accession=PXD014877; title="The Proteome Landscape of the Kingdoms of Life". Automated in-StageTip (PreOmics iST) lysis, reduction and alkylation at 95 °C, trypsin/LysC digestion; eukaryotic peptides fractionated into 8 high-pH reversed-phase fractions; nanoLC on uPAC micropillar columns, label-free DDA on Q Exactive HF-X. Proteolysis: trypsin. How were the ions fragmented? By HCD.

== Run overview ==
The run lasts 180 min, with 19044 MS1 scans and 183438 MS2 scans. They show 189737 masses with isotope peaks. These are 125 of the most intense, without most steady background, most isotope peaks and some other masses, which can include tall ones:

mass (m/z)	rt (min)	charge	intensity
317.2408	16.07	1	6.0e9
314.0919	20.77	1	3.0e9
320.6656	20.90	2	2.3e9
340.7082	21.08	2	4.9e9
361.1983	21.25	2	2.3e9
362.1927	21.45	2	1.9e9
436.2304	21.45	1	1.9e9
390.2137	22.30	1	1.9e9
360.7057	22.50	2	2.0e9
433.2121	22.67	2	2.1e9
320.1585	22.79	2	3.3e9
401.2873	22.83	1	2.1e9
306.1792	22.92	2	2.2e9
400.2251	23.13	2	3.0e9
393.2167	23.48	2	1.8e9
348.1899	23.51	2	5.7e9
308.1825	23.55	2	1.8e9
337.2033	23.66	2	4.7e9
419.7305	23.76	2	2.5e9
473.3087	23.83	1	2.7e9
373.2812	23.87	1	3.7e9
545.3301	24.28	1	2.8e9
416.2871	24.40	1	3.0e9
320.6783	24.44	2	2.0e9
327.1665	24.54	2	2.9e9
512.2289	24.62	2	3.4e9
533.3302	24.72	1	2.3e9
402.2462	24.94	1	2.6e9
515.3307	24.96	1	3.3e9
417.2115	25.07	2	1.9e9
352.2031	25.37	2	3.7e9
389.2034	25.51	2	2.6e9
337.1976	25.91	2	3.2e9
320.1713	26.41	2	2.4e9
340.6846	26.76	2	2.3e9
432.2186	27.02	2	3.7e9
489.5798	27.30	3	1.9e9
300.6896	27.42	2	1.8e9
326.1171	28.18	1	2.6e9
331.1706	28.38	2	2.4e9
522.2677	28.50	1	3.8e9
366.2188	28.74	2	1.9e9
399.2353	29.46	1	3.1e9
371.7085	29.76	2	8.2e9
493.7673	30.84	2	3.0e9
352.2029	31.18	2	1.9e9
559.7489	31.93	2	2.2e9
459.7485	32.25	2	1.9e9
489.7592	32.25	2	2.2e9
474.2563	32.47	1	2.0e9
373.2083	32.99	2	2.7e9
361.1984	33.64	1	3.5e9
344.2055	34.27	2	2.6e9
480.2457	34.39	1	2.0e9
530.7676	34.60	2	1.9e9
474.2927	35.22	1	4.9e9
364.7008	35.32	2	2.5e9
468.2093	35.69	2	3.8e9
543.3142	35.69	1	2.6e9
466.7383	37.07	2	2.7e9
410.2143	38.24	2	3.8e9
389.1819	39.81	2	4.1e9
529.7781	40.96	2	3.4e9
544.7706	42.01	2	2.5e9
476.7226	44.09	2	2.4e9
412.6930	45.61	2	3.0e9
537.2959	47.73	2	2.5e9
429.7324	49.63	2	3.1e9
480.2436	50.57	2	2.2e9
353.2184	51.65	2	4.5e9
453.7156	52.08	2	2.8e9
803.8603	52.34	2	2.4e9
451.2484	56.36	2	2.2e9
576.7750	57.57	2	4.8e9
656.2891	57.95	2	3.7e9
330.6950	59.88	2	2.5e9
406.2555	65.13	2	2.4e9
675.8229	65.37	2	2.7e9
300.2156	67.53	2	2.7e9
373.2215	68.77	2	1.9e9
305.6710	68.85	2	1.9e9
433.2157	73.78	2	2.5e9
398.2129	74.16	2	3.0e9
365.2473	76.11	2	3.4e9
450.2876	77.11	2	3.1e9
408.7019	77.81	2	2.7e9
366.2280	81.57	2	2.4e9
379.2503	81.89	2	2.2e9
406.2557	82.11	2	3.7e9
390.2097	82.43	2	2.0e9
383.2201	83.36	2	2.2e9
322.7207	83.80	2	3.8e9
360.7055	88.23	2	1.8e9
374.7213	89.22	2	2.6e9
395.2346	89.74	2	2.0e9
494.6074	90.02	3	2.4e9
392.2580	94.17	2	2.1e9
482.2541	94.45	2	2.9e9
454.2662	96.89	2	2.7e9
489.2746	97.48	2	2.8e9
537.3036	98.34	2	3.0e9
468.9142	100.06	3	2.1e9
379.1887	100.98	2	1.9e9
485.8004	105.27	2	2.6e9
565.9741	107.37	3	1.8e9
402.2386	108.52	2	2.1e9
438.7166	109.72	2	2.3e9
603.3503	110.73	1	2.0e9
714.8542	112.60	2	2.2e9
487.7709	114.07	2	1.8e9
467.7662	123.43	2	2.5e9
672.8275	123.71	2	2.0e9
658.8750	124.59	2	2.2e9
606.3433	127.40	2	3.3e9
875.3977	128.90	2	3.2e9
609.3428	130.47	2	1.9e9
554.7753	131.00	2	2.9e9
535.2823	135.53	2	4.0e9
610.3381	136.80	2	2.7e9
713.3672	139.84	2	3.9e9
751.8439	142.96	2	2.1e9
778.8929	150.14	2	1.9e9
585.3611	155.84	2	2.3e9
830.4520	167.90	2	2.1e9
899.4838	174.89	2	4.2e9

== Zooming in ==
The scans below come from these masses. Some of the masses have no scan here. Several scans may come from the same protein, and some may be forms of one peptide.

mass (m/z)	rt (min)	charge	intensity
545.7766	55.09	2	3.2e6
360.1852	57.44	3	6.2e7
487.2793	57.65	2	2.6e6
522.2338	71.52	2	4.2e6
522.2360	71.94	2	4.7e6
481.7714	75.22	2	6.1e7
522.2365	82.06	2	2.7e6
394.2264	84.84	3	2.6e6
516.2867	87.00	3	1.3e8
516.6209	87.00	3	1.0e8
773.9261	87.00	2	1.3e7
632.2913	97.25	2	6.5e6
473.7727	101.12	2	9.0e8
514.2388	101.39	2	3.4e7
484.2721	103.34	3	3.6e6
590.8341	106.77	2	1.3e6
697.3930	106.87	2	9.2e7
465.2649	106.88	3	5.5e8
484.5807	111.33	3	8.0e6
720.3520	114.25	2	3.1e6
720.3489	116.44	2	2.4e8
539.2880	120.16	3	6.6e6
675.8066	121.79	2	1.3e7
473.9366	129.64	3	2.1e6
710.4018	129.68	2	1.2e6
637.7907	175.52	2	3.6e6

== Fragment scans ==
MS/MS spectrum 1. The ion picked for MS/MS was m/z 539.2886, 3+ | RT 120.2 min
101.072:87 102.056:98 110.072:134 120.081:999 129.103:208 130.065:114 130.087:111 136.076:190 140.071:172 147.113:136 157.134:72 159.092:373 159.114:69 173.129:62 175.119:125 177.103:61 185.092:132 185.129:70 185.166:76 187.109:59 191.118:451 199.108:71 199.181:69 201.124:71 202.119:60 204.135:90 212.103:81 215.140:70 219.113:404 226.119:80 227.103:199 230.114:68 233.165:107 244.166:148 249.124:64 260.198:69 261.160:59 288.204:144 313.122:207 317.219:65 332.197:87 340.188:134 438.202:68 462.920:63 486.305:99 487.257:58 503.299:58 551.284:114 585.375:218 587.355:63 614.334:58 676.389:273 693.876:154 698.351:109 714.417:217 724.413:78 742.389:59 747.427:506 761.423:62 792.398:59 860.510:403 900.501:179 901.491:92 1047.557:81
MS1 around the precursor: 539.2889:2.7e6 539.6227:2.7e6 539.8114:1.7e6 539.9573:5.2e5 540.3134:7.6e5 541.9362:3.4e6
Proposed peptide: QTPELFWEVNKPK
How sure: almost certain
Source protein: Fatty acid synthase (FASN, P12276)
Identified fragments: 101.072: a1; 102.056: immonium E; 120.081: immonium F; 129.103: y1-H2O; 130.087: y1-NH3; 147.113: y1; 159.092: immonium W; 202.119: a2; 212.103: b2-H2O; 230.114: b2; 244.166: y2; 340.188: int(PEL); 438.202: b4-H2O; 462.920: y11+++; 486.305: y4; 487.257: int(PELF); 551.284: b5-H2O; 585.375: y5; 693.876: y11++; 698.351: b6-H2O; 714.417: y6; 900.501: y7; 1047.557: y8

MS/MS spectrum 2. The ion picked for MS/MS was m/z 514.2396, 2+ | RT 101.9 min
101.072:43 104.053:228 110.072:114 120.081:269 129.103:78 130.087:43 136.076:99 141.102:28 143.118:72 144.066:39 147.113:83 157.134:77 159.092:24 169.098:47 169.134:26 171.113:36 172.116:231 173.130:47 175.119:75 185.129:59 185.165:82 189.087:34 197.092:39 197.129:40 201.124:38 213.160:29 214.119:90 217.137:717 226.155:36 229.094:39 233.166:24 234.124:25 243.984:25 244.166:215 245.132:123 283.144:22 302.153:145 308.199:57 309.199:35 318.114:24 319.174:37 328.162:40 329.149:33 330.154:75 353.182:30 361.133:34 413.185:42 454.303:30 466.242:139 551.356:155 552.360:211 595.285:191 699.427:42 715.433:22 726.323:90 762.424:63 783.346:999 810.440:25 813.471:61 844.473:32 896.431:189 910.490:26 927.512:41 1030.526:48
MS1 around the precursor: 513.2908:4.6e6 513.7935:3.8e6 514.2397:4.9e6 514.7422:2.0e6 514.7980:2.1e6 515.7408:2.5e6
Proposed peptide: MLGMEFSGR
How sure: almost certain
Source protein: Fatty acid synthase (FASN, P12276)
Identified fragments: 104.053: immonium M; 120.081: immonium F; 143.118: int(LG-CO); 171.113: int(LG); 175.119: y1; 217.137: a2; 245.132: b2; 302.153: b3; 318.114: int(GME); 319.174: y3; 466.242: y4; 595.285: y5; 726.323: y6; 783.346: y7; 896.431: y8

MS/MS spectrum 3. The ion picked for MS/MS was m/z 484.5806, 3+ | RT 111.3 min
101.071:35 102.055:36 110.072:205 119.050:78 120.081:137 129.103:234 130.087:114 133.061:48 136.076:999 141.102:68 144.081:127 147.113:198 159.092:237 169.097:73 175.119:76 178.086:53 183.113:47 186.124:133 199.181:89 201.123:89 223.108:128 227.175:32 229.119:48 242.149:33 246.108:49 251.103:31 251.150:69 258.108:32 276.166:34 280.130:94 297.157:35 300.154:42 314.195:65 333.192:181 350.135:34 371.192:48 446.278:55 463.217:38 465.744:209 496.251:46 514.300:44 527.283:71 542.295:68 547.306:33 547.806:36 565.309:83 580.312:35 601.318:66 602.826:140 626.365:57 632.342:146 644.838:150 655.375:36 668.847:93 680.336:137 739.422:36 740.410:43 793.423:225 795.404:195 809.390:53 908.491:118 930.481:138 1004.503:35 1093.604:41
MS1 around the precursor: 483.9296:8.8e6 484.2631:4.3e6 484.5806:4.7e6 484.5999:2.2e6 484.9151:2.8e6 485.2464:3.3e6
Proposed peptide: YSGTLHLDW[+3.9949]VTR
How sure: highly likely
Source protein: Fatty acid synthase (FASN, P12276)
Identified fragments: 110.072: immonium H; 136.076: immonium Y; 159.092: immonium W; 175.119: y1; 183.113: int(VT-H2O); 201.123: int(VT); 223.108: a2; 229.119: int(LD); 246.108: int(SGT); 251.103: b2; 251.150: int(LH); 276.166: y2; 280.130: a3; 465.744: y7++; 547.306: y4-H2O; 565.309: y4; 601.318: y10++; 644.838: y11++; 680.336: y5; 793.423: y6; 930.481: y7

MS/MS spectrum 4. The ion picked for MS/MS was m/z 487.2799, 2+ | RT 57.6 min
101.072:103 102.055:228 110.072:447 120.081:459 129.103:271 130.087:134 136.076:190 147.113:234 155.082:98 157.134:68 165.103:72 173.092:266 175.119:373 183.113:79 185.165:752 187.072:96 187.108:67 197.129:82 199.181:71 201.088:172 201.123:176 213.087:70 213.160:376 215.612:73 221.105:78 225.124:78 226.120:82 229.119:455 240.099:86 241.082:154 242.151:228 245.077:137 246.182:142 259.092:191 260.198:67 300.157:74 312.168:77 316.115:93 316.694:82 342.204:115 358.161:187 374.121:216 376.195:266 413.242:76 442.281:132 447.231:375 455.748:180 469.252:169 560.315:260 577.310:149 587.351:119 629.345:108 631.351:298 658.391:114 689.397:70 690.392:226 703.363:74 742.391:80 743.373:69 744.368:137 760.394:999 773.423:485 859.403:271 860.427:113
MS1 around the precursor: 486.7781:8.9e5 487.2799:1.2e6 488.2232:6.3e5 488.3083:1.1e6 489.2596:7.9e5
Proposed peptide: IVEALAGSGR with an M+1 precursor
How sure: almost certain
Source protein: Fatty acid synthase (FASN, P12276)
Identified fragments: 102.055: immonium E; 175.119: y1; 185.165: a2; 213.160: b2; 242.151: int(LAG); 300.157: int(VEA); 342.204: b3; 376.195: y4; 413.242: b4; 447.231: y5; 560.315: y6; 631.351: y7; 742.391: y8-H2O; 743.373: y8-NH3; 760.394: y8

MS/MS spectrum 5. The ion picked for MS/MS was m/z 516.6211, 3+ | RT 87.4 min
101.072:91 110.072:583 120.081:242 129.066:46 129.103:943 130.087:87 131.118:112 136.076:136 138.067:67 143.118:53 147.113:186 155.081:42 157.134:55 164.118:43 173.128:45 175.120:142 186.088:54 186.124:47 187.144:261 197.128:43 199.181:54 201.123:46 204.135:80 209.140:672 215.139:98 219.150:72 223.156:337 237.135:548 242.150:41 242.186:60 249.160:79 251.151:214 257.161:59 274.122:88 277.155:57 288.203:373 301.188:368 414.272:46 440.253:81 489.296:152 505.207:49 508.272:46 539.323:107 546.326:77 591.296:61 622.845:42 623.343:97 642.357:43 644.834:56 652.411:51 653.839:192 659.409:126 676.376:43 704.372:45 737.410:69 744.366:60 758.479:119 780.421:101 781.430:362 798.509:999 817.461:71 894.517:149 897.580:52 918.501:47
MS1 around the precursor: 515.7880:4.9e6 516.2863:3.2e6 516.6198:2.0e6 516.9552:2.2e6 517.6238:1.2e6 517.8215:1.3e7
Proposed peptide: no peptide assigned

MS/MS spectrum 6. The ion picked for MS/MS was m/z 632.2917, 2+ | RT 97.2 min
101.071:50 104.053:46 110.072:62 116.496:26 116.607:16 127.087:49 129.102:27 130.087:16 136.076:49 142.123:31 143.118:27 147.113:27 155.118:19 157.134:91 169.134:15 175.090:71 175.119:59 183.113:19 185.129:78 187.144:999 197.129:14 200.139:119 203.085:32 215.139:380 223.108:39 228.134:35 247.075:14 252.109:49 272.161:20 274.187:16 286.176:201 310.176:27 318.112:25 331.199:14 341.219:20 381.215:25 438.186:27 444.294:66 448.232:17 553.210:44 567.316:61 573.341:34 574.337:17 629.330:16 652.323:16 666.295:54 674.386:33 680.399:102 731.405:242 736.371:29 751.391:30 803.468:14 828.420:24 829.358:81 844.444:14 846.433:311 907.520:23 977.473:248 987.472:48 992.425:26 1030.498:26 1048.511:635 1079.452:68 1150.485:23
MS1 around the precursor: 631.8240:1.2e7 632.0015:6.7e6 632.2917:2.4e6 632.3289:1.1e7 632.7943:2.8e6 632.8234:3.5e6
Proposed peptide: LASYYIDC[+57.0215]MK
How sure: highly likely
Source protein: Fatty acid synthase (FASN, P12276)
Identified fragments: 104.053: immonium M; 129.102: y1-H2O; 130.087: y1-NH3; 136.076: immonium Y; 147.113: y1; 157.134: a2; 185.129: b2; 272.161: b3; 438.186: y3; 553.210: y4; 666.295: y5; 829.358: y6; 992.425: y7; 1079.452: y8; 1150.485: y9

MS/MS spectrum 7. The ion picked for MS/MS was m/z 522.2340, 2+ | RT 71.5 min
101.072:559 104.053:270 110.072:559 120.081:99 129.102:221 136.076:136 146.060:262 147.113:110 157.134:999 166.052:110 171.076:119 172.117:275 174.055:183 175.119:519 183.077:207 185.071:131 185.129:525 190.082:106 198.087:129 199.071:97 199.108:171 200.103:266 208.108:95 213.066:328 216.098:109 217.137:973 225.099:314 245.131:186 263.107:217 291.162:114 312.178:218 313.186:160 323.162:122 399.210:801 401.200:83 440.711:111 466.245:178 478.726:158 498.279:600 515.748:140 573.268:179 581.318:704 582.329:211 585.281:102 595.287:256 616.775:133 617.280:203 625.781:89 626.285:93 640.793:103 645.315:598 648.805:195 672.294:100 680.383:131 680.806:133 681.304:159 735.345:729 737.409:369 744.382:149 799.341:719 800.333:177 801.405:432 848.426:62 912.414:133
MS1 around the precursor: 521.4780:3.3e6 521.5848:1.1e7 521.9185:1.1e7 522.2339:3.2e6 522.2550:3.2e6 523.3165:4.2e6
Compared with scan 2, this peptide measures about 15.99 Da heavier. Shared peaks include scan 2's b2, y1, y4 and y5. Moved by the same mass: that scan's y7 to 799.341, y8 to 912.414.
Proposed peptide: MLGM[+15.9949]EFSGR
How sure: more likely than not
Source protein: Fatty acid synthase (FASN, P12276), if the peptide is right
Identified fragments: 104.053: immonium M; 120.081: immonium F; 175.119: y1; 217.137: a2; 245.131: b2; 466.245: y4; 595.287: y5; 735.345: y7-CH4SO; 799.341: y7; 848.426: y8-CH4SO; 912.414: y8

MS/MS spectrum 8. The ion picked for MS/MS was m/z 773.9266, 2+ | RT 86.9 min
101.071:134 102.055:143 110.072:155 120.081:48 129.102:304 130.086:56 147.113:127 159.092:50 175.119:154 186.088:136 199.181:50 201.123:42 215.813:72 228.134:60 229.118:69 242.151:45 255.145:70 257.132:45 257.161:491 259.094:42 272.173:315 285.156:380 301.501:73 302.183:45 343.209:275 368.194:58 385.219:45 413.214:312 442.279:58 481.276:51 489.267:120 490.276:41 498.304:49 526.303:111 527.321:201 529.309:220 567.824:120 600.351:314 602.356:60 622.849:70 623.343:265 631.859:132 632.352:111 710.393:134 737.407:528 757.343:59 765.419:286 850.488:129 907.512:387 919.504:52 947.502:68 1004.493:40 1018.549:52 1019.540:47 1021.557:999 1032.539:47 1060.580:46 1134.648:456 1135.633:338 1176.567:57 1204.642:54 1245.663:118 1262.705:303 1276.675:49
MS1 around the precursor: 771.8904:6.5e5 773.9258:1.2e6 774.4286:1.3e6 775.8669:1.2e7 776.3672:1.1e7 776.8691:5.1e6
Proposed peptide: AGGVQINGLHASVAPR
How sure: almost certain
Source protein: Fatty acid synthase (FASN, P12276)
Identified fragments: 101.071: a2; 110.072: immonium H; 175.119: y1; 186.088: b3; 228.134: int(VQ); 242.151: int(QI); 255.145: y2-NH3; 257.161: a4; 272.173: y2; 285.156: b4; 343.209: y3; 385.219: a5; 413.214: b5; 442.279: y4; 498.304: a6; 526.303: b6; 529.309: y5; 567.824: y11++; 600.351: y6; 622.849: y12-H2O++; 623.343: y12-NH3++; 631.859: y12++; 737.407: y7; 765.419: precursor-NH3++; 850.488: y8; 907.512: y9; 947.502: b10; 1018.549: b11; 1021.557: y10; 1134.648: y11; 1204.642: b13; 1245.663: y12-NH3; 1262.705: y12

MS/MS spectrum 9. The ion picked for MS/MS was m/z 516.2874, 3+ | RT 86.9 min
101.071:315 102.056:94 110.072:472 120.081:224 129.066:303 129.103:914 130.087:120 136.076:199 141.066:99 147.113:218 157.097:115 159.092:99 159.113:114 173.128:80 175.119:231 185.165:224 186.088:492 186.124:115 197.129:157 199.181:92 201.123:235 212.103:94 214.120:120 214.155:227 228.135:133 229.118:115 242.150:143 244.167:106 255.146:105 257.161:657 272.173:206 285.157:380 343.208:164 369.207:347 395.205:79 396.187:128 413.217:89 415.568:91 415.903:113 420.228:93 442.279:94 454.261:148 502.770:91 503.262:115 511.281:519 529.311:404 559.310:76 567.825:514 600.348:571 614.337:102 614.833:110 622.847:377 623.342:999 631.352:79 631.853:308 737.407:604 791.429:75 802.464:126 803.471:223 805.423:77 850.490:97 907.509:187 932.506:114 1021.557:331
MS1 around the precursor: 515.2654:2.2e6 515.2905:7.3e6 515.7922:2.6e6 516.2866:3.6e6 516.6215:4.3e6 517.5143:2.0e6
Same neutral mass as scan 8, in a different charge state and at about the same time. Recurring here: that scan's y5, y6, y7, y8, y9, y10, y11++ and y12++.
Proposed peptide: AGGVQINGLHASVAPR
How sure: almost certain
Source protein: Fatty acid synthase (FASN, P12276)
Identified fragments: 101.071: a2; 110.072: immonium H; 129.066: b2; 129.103: int(GV-CO); 157.097: int(GV); 175.119: y1; 186.088: b3; 214.120: int(GGV); 214.155: int(QI-CO); 228.135: int(VQ); 242.150: int(QI); 255.146: y2-NH3; 257.161: a4; 272.173: y2; 285.157: b4; 343.208: y3; 369.207: y7++; 395.205: b5-H2O; 396.187: b5-NH3; 413.217: b5; 442.279: y4; 454.261: y9++; 502.770: y10-NH3++; 511.281: y10++; 529.311: y5; 559.310: y11-NH3++; 567.825: y11++; 600.348: y6; 622.847: y12-H2O++; 623.342: y12-NH3++; 631.853: y12++; 737.407: y7; 850.490: y8; 907.509: y9; 1021.557: y10

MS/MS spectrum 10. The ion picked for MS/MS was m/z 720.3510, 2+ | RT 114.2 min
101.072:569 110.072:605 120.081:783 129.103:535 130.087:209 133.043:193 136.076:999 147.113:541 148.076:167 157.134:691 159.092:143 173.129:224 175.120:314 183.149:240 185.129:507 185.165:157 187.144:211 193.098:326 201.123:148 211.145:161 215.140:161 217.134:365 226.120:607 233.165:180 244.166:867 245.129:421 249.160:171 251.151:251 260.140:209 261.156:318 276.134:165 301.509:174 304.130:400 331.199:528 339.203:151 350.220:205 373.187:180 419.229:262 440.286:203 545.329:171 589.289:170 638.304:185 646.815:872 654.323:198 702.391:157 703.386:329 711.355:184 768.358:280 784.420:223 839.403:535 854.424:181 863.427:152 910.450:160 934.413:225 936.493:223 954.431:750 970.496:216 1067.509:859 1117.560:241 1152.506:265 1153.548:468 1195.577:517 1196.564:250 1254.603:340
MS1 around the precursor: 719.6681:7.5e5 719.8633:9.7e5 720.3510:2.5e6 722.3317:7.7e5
Proposed peptide: FPQLDANSFASSR
How sure: almost certain
Source protein: Fatty acid synthase (FASN, P12276)
Identified fragments: 101.072: immonium Q; 120.081: immonium F; 175.120: y1; 217.134: a2; 245.129: b2; 339.203: int(PQL); 373.187: b3; 589.289: y11-H2O++; 638.304: y12-NH3++; 646.815: y12++; 654.323: y6; 768.358: y7; 839.403: y8; 954.431: y9; 1067.509: y10; 1195.577: y11

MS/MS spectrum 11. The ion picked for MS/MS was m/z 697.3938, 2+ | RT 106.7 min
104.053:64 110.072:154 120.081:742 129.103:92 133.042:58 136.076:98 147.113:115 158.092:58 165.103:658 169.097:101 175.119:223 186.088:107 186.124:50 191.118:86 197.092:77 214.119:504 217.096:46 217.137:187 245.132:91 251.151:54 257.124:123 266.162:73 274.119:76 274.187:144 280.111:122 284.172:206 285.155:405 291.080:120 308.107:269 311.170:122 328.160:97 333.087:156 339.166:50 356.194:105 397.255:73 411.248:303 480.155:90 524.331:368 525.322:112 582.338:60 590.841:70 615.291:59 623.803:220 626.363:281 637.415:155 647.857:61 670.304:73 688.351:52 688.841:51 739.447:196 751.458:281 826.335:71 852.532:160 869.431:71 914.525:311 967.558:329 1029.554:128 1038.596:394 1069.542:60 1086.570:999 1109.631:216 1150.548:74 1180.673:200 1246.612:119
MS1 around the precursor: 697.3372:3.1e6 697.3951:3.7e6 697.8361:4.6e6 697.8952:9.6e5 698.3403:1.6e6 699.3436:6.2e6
Proposed peptide: VNAAADLITQIHK
How sure: almost certain
Source protein: Fatty acid synthase (FASN, P12276)
Identified fragments: 110.072: immonium H; 129.103: y1-H2O; 147.113: y1; 186.124: a2; 197.092: b2-NH3; 214.119: b2; 257.124: int(NAA); 266.162: y2-H2O; 284.172: y2; 285.155: b3; 328.160: int(NAAA); 339.166: b4-NH3; 356.194: b4; 397.255: y3; 590.841: y11++; 626.363: y5; 647.857: y12++; 739.447: y6; 852.532: y7; 967.558: y8; 1038.596: y9; 1109.631: y10; 1180.673: y11
Probably co-isolated: FC[+57.0215]GDYNILHVR/2 at m/z 697.34, with 175.119: y1; 274.187: y2; 308.107: b2; 411.248: y3; 480.155: b4; 524.331: y4; 637.415: y5; 751.458: y6; 914.525: y7; 1029.554: y8; 1086.570: y9

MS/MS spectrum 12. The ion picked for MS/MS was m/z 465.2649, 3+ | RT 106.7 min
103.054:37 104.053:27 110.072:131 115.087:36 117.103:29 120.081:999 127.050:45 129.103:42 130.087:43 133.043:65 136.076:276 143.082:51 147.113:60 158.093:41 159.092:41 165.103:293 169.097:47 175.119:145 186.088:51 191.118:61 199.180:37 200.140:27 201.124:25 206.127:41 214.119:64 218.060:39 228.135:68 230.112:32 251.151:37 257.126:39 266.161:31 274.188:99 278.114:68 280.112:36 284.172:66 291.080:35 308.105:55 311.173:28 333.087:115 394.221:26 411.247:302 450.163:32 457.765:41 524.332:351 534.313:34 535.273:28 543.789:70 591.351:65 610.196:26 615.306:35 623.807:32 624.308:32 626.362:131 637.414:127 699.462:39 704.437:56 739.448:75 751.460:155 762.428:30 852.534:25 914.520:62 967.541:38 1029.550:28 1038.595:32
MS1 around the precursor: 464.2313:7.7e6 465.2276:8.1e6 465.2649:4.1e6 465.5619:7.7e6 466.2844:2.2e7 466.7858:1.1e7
The same neutral mass as scan 11, in a different charge state and at about the same time. The peaks in common include scan 11's b2, y1, y2, y5, y6, y7 and y9.
Proposed peptide: VNAAADLITQIHK
How sure: highly likely
Source protein: Fatty acid synthase (FASN, P12276)
Identified fragments: 110.072: immonium H; 129.103: y1-H2O; 130.087: y1-NH3; 147.113: y1; 214.119: b2; 266.161: y2-H2O; 284.172: y2; 626.362: y5; 739.448: y6; 852.534: y7; 1038.595: y9

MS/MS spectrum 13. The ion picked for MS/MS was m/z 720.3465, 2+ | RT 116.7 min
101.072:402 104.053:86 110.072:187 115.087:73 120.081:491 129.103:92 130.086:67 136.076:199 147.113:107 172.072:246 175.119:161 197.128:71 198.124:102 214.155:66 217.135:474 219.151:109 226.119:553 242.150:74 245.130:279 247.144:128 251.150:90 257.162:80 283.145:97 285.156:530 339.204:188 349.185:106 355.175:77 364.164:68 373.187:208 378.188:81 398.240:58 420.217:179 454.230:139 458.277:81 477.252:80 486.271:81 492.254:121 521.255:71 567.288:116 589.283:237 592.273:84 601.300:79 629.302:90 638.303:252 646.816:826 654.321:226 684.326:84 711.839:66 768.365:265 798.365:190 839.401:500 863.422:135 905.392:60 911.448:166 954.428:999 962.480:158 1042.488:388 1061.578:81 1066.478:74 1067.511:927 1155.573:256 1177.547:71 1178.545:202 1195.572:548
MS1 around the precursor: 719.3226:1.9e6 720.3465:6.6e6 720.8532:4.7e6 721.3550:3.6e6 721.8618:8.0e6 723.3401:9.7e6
The same precursor as scan 10, but 2 min later. The peaks in common include that scan's y1, y6, y7, y8, y9, y10, y11 and y12++.
Proposed peptide: FPQLDANSFASSR
How sure: almost certain
Source protein: Fatty acid synthase (FASN, P12276)
Identified fragments: 101.072: immonium Q; 120.081: immonium F; 175.119: y1; 198.124: int(PQ-CO); 214.155: int(QL-CO); 217.135: a2; 226.119: int(PQ); 242.150: int(QL); 245.130: b2; 339.204: int(PQL); 349.185: y3; 355.175: b3-H2O; 373.187: b3; 420.217: y4; 454.230: int(PQLD); 458.277: a4; 486.271: b4; 567.288: y5; 589.283: y11-H2O++; 601.300: b5; 638.303: y12-NH3++; 646.816: y12++; 654.321: y6; 711.839: precursor-NH3++; 768.365: y7; 839.401: y8; 954.428: y9; 1067.511: y10; 1178.545: b11; 1195.572: y11

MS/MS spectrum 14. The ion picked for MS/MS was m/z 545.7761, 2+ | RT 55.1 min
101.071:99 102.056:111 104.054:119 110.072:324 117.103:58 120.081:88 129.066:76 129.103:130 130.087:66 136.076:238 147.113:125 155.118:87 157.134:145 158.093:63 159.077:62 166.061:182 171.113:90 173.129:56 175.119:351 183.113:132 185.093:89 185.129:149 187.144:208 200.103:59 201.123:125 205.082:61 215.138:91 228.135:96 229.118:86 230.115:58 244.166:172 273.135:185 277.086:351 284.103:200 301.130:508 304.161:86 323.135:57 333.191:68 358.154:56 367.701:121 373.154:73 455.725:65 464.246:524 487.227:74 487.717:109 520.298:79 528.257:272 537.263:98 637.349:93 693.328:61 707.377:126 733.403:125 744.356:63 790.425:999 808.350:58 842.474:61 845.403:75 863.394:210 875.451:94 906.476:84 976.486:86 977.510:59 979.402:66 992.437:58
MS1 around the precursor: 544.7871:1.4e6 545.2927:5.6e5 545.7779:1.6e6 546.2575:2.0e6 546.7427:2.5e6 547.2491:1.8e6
Proposed peptide: YHGNVTLMR
How sure: more likely than not
Source protein: Fatty acid synthase (FASN, P12276), if the peptide is right
Identified fragments: 104.054: immonium M; 110.072: immonium H; 136.076: immonium Y; 158.093: y1-NH3; 173.129: int(VT-CO); 175.119: y1; 183.113: int(VT-H2O); 187.144: int(TL-CO); 201.123: int(VT); 215.138: int(TL); 273.135: a2; 301.130: b2; 358.154: b3; 464.246: y8++; 520.298: y4; 537.263: precursor-NH3++; 733.403: y6; 790.425: y7

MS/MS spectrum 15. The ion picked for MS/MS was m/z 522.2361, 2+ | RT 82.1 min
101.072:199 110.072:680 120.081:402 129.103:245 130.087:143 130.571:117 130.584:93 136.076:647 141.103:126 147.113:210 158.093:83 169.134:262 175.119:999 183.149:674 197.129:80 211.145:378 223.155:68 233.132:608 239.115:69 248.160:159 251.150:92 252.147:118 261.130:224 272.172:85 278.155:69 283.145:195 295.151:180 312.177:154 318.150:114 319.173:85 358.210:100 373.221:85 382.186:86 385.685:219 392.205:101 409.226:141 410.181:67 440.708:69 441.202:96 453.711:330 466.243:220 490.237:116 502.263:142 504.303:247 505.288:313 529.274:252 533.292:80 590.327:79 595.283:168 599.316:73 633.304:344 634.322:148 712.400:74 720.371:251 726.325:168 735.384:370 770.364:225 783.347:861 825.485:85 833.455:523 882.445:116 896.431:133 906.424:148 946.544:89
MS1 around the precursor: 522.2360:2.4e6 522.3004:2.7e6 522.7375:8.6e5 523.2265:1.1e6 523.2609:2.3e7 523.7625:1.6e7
Relative to scan 2, the neutral mass is about 15.99 Da heavier. The peaks in common include scan 2's y1, y3, y4, y5, y6, y7 and y8. Moved by the same mass: that scan's b2 to 261.130, b3 to 318.150.
Proposed peptide: M[+15.9949]LGMEFSGR
How sure: almost certain
Source protein: Fatty acid synthase (FASN, P12276)
Identified fragments: 120.081: immonium F; 158.093: y1-NH3; 175.119: y1; 197.129: b2-CH4SO; 233.132: a2; 261.130: b2; 318.150: b3; 319.173: y3; 466.243: y4; 490.237: precursor-CH4SO++; 595.283: y5; 726.325: y6; 783.347: y7; 896.431: y8

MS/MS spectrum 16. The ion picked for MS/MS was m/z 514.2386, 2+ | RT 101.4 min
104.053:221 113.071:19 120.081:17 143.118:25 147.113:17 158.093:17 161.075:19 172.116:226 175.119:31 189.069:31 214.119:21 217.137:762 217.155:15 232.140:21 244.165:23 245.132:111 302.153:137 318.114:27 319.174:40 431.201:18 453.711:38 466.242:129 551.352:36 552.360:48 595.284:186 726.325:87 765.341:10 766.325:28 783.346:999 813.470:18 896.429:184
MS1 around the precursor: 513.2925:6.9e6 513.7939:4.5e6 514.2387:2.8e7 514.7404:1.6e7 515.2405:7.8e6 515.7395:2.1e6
The same precursor as scan 2. Shared peaks include scan 2's b3, y1, y3, y4, y5, y6, y7 and y8.
Proposed peptide: MLGMEFSGR
How sure: almost certain
Source protein: Fatty acid synthase (FASN, P12276)
Identified fragments: 104.053: immonium M; 120.081: immonium F; 158.093: y1-NH3; 161.075: int(GM-CO); 175.119: y1; 189.069: int(GM); 217.137: a2; 232.140: y2; 245.132: b2; 302.153: b3; 318.114: int(GME); 319.174: y3; 466.242: y4; 595.284: y5; 726.325: y6; 765.341: y7-H2O; 766.325: y7-NH3; 783.346: y7; 896.429: y8

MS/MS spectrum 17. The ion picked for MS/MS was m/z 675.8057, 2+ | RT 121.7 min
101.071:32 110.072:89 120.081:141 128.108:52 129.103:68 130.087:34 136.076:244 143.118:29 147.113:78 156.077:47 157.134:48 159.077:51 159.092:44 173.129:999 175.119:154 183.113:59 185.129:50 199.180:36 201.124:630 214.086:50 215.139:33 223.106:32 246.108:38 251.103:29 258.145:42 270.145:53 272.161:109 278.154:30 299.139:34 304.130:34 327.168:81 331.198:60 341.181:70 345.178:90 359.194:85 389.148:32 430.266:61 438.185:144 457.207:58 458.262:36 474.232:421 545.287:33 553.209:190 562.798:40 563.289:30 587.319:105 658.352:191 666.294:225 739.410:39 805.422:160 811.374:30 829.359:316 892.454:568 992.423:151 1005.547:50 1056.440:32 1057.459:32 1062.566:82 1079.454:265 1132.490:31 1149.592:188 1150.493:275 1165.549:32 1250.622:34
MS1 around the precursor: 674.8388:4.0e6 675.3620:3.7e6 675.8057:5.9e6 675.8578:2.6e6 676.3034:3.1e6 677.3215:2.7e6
Compared with scan 6, this peptide measures about 87.03 Da heavier. Shared peaks include scan 6's y1, y3, y4, y5, y6, y7, y8 and y9. Shifted by that mass: that scan's b2 to 272.161 (b3 here), b3 to 359.194 (b4 here).
Proposed peptide: SLASYYIDC[+57.0215]MK
How sure: almost certain
Source protein: Fatty acid synthase (FASN, P12276)
Identified fragments: 129.103: y1-H2O; 130.087: y1-NH3; 136.076: immonium Y; 147.113: y1; 157.134: int(LA-CO); 159.077: int(AS); 173.129: a2; 183.113: b2-H2O; 185.129: int(LA); 201.124: b2; 223.106: int(SY-CO); 251.103: int(SY); 272.161: b3; 278.154: y2; 331.198: a4; 341.181: b4-H2O; 359.194: b4; 389.148: int(IDC[+57.0215]); 438.185: y3; 553.209: y4; 666.294: y5; 829.359: y6; 992.423: y7; 1079.454: y8; 1132.490: y9-H2O; 1150.493: y9

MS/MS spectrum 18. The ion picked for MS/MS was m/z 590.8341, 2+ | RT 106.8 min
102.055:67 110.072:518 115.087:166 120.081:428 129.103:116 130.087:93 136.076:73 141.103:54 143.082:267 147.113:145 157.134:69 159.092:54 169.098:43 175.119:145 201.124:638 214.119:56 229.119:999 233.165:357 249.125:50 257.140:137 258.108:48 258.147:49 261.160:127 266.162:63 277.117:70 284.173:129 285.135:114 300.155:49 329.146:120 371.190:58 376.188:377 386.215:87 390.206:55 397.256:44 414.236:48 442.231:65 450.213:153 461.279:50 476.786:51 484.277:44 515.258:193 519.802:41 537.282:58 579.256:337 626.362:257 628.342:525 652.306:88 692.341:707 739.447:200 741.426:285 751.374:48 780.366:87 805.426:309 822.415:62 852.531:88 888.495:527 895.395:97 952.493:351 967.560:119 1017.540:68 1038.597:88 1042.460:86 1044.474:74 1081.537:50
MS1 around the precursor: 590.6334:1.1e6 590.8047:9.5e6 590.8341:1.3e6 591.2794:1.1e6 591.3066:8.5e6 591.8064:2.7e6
Against scan 12, this peptide measures about 213.12 Da lighter. Shared peaks include scan 12's y1, y2, y5, y6, y7 and y9.
Proposed peptide: AAADLITQIHK
How sure: highly likely
Source protein: Fatty acid synthase (FASN, P12276)
Identified fragments: 110.072: immonium H; 115.087: a2; 129.103: y1-H2O; 130.087: y1-NH3; 143.082: b2; 147.113: y1; 214.119: b3; 258.108: int(AAD); 266.162: y2-H2O; 284.173: y2; 300.155: int(ADL); 329.146: b4; 371.190: int(AADL); 397.256: y3; 414.236: a5; 442.231: b5; 519.802: y9++; 626.362: y5; 739.447: y6; 852.531: y7; 967.560: y8; 1017.540: b10-NH3; 1038.597: y9

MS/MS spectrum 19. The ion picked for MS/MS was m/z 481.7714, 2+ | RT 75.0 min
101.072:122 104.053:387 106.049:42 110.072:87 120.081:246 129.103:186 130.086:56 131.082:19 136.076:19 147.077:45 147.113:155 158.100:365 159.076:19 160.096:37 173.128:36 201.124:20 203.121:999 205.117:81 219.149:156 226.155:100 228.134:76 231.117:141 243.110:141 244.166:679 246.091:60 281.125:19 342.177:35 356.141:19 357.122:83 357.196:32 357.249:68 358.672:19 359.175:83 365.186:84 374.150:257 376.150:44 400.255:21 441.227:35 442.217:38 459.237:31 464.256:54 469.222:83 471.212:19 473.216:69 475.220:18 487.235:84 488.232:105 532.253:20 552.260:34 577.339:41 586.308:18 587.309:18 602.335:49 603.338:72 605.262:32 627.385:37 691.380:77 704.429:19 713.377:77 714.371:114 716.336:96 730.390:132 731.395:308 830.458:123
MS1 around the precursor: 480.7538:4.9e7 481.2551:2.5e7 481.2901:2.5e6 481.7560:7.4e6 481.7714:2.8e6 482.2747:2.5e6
Proposed peptide: ASLNLVAM[+15.9949]K
How sure: almost certain
Source protein: Fatty acid synthase (FASN, P12276)
Identified fragments: 104.053: immonium M; 129.103: y1-H2O; 130.086: y1-NH3; 131.082: a2; 147.113: y1; 159.076: b2; 244.166: a3; 365.186: y3; 400.255: y4-CH4SO; 464.256: y4; 577.339: y5; 627.385: y6-CH4SO; 691.380: y6
Probably co-isolated: MVQNMIPK/2 at m/z 480.75, with 231.117: b2; 357.249: y3; 359.175: b3; 473.216: b4; 602.335: y5; 730.390: y6

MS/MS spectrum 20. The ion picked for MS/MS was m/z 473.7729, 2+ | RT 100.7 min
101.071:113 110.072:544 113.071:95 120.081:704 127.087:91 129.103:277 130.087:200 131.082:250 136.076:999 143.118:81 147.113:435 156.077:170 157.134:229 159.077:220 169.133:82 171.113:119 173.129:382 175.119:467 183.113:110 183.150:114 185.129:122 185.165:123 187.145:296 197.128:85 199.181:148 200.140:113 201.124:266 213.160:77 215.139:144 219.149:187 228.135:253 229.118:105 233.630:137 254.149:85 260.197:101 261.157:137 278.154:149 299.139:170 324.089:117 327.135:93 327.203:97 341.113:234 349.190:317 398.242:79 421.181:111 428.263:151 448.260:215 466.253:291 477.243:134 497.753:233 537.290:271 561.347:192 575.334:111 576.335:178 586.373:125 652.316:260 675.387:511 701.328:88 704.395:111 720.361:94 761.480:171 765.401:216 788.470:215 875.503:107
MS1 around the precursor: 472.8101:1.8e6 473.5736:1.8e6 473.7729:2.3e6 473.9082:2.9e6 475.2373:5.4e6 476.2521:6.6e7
Against scan 19, the neutral mass is about 16.00 Da lighter. Shared peaks include scan 19's b2 and y1. Moved by the same mass: scan 19's y3 to 349.190, y4 to 448.260, y5 to 561.347, y6 to 675.387.
Proposed peptide: ASLNLVAMK
How sure: almost certain
Source protein: Fatty acid synthase (FASN, P12276)
Identified fragments: 129.103: y1-H2O; 130.087: y1-NH3; 131.082: a2; 147.113: y1; 159.077: b2; 254.149: b3-H2O; 278.154: y2; 327.203: int(NLV); 349.190: y3; 398.242: int(NLVA); 448.260: y4; 561.347: y5; 675.387: y6; 788.470: y7; 875.503: y8

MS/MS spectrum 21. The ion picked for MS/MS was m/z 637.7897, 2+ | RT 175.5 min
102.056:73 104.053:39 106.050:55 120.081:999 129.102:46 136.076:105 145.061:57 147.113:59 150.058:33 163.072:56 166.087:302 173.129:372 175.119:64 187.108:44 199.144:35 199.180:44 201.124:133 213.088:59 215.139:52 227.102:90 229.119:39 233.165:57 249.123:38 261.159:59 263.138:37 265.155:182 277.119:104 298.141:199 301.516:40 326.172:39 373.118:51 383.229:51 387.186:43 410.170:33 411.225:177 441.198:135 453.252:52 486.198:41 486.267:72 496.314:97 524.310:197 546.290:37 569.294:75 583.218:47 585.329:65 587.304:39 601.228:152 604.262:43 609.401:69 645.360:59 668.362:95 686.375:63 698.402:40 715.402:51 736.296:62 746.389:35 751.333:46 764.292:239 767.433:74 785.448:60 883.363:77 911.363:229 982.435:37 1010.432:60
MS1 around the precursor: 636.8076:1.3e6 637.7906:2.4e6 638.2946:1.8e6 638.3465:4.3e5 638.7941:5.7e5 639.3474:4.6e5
Proposed peptide: C[+57.0215]PDLDYFVVF
How sure: almost certain
Source protein: Fatty acid synthase (FASN, P12276)
Identified fragments: 120.081: immonium F; 136.076: immonium Y; 166.087: y1; 265.155: y2; 326.172: int(PDL); 373.118: b3; 441.198: int(PDLD); 486.198: b4; 583.218: b5-H2O; 601.228: b5; 604.262: int(PDLDY); 736.296: a6; 751.333: int(PDLDYF); 764.292: b6; 883.363: a7; 911.363: b7; 982.435: a8; 1010.432: b8

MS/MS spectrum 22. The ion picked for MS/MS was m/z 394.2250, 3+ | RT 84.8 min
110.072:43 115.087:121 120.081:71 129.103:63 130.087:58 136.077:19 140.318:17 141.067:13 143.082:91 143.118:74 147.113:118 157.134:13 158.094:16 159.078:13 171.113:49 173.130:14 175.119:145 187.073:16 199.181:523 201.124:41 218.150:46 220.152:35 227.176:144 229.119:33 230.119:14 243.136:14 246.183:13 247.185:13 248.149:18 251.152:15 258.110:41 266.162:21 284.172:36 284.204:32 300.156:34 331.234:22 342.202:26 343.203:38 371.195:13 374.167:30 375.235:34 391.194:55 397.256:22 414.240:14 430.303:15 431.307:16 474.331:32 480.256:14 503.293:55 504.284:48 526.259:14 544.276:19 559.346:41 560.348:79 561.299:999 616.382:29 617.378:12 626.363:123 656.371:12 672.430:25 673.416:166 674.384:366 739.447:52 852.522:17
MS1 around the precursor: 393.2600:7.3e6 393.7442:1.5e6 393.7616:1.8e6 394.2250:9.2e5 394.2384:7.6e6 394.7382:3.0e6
Same neutral mass as scan 18, at another charge, but 22 min earlier. The peaks in common include that scan's b2, y1, y2, y3, y5 and y6.
Proposed peptide: AAADLITQIHK
How sure: highly likely
Source protein: Fatty acid synthase (FASN, P12276)
Identified fragments: 110.072: immonium H; 115.087: a2; 129.103: y1-H2O; 130.087: y1-NH3; 143.082: b2; 147.113: y1; 266.162: y2-H2O; 284.172: y2; 397.256: y3; 626.363: y5; 739.447: y6

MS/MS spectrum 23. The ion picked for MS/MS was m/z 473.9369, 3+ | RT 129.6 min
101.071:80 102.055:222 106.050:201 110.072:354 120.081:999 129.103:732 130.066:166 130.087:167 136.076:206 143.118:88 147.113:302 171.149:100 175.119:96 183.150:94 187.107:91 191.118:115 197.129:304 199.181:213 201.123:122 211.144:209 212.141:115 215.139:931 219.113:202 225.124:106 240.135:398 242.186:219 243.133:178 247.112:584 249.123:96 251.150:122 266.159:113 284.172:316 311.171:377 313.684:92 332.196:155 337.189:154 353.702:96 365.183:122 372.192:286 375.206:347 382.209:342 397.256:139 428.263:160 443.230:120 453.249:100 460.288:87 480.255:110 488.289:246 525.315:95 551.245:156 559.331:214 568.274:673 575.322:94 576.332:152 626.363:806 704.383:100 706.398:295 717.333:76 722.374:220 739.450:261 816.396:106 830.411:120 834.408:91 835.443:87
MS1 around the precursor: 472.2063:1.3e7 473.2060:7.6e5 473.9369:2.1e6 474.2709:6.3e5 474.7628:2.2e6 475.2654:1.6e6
Against scan 11, the neutral mass is about 26.02 Da heavier. The peaks in common include scan 11's y1, y2, y3, y5 and y6. Shifted by that mass: that scan's b2 to 240.135, b3 to 311.171, b4 to 382.209.
Proposed peptide: [+26.0157]-VNAAADLITQIHK
How sure: highly likely
Source protein: Fatty acid synthase (FASN, P12276)
Identified fragments: 101.071: immonium Q; 110.072: immonium H; 129.103: y1-H2O; 130.087: y1-NH3; 147.113: y1; 212.141: a2; 240.135: b2; 266.159: y2-H2O; 284.172: y2; 311.171: b3; 313.684: y5++; 365.183: b4-NH3; 382.209: b4; 397.256: y3; 453.249: b5; 480.255: int(TQIH); 525.315: y4; 551.245: b6-NH3; 568.274: b6; 626.363: y5; 739.450: y6

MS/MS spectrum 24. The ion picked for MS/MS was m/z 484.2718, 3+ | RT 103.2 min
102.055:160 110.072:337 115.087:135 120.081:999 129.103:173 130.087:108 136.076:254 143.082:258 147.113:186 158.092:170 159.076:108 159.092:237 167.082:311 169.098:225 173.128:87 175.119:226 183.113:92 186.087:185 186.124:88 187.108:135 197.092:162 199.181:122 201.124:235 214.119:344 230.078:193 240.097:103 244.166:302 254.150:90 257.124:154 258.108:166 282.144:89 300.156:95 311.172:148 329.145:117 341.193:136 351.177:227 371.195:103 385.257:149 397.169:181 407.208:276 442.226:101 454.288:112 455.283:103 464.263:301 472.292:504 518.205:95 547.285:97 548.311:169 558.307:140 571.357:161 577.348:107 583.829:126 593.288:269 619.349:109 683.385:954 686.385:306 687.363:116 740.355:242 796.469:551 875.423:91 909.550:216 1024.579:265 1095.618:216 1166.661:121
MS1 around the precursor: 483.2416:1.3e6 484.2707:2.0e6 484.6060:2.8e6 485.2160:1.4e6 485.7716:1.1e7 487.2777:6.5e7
Compared with scan 11, the neutral mass is about 57.02 Da heavier. The peaks in common include that scan's b2 and y1. Moved by the same mass: scan 11's y2 to 341.193, y5 to 683.385, y6 to 796.469, y7 to 909.550, y8 to 1024.579.
Proposed peptide: VNAAADLITQIH[+57.0215]K
How sure: highly likely
Source protein: Fatty acid synthase (FASN, P12276)
Identified fragments: 110.072: immonium H; 129.103: y1-H2O; 130.087: y1-NH3; 147.113: y1; 186.124: a2; 197.092: b2-NH3; 214.119: b2; 257.124: int(NAA); 258.108: int(AAD); 300.156: int(ADL); 329.145: int(AAAD); 341.193: y2; 371.195: int(AADL); 455.283: y7++; 548.311: y9++; 583.829: y10++; 619.349: y11++; 683.385: y5; 796.469: y6; 909.550: y7; 1024.579: y8; 1095.618: y9; 1166.661: y10

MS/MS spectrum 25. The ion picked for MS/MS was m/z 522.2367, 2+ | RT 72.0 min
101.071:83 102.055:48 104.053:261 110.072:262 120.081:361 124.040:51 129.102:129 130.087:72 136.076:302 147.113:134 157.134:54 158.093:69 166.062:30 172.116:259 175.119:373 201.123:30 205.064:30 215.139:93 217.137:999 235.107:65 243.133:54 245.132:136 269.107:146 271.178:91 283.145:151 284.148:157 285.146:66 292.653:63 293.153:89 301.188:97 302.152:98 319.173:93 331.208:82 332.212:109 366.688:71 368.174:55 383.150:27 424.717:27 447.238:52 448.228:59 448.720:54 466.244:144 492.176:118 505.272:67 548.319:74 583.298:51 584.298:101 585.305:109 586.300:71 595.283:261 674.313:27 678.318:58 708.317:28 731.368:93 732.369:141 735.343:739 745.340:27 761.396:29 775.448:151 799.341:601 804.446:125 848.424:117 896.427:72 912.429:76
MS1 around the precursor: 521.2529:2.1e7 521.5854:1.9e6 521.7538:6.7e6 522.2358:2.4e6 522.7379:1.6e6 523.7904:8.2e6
Same precursor as scan 15, but 10 min earlier. A modification may sit on another residue here, which would move the fragments between the two sites. Shared peaks include that scan's y1, y3, y4 and y5.
Proposed peptide: MLGM[+15.9949]EFSGR
How sure: almost certain
Source protein: Fatty acid synthase (FASN, P12276)
Identified fragments: 102.055: immonium E; 104.053: immonium M; 120.081: immonium F; 158.093: y1-NH3; 175.119: y1; 205.064: int(GM[+15.9949]); 217.137: a2; 235.107: int(FS); 245.132: b2; 284.148: b3-H2O; 302.152: b3; 319.173: y3; 448.228: y4-H2O; 466.244: y4; 595.283: y5; 678.318: y6-CH4SO; 735.343: y7-CH4SO; 799.341: y7; 848.424: y8-CH4SO; 912.429: y8

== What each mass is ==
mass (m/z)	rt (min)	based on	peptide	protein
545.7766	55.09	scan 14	YHGNVTLMR (uncertain)	FASN, if the peptide is right
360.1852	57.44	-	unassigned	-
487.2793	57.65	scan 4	IVEALAGSGR with an M+1 precursor	FASN
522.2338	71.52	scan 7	MLGM[+15.9949]EFSGR (uncertain)	FASN, if the peptide is right
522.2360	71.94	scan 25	MLGM[+15.9949]EFSGR	FASN
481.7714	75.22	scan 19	ASLNLVAM[+15.9949]K	FASN
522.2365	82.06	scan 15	M[+15.9949]LGMEFSGR	FASN
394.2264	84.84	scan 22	AAADLITQIHK	FASN
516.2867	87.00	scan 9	AGGVQINGLHASVAPR	FASN
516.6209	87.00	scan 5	unassigned	-
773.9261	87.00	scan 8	AGGVQINGLHASVAPR	FASN
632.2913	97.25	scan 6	LASYYIDC[+57.0215]MK	FASN
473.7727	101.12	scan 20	ASLNLVAMK	FASN
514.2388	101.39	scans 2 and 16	MLGMEFSGR	FASN
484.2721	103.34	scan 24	VNAAADLITQIH[+57.0215]K	FASN
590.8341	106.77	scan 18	AAADLITQIHK	FASN
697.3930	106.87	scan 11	VNAAADLITQIHK	FASN
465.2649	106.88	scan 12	VNAAADLITQIHK	FASN
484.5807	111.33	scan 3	YSGTLHLDW[+3.9949]VTR	FASN
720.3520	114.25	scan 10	FPQLDANSFASSR	FASN
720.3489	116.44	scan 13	FPQLDANSFASSR	FASN
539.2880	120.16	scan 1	QTPELFWEVNKPK	FASN
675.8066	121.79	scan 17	SLASYYIDC[+57.0215]MK	FASN
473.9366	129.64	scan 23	[+26.0157]-VNAAADLITQIHK	FASN
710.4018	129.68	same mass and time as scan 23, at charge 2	[+26.0157]-VNAAADLITQIHK	FASN
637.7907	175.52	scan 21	C[+57.0215]PDLDYFVVF	FASN

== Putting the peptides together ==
- Scans 1, 2, 3, 4, 6, 8, 9, 10, 11, 12, 13, 15, 16, 17, 18, 19, 20, 21, 22, 23, 24 and 25: 12 peptides of Fatty acid synthase (FASN, P12276). These scans cover residues 1092-1107, 1247-1256, 1389-1397, 1602-1610, 1716-1728, 1986-2010, 2013-2022, 2285-2295 and 2398-2410 of its 2512 residues. Scans 7 and 14 may belong here too.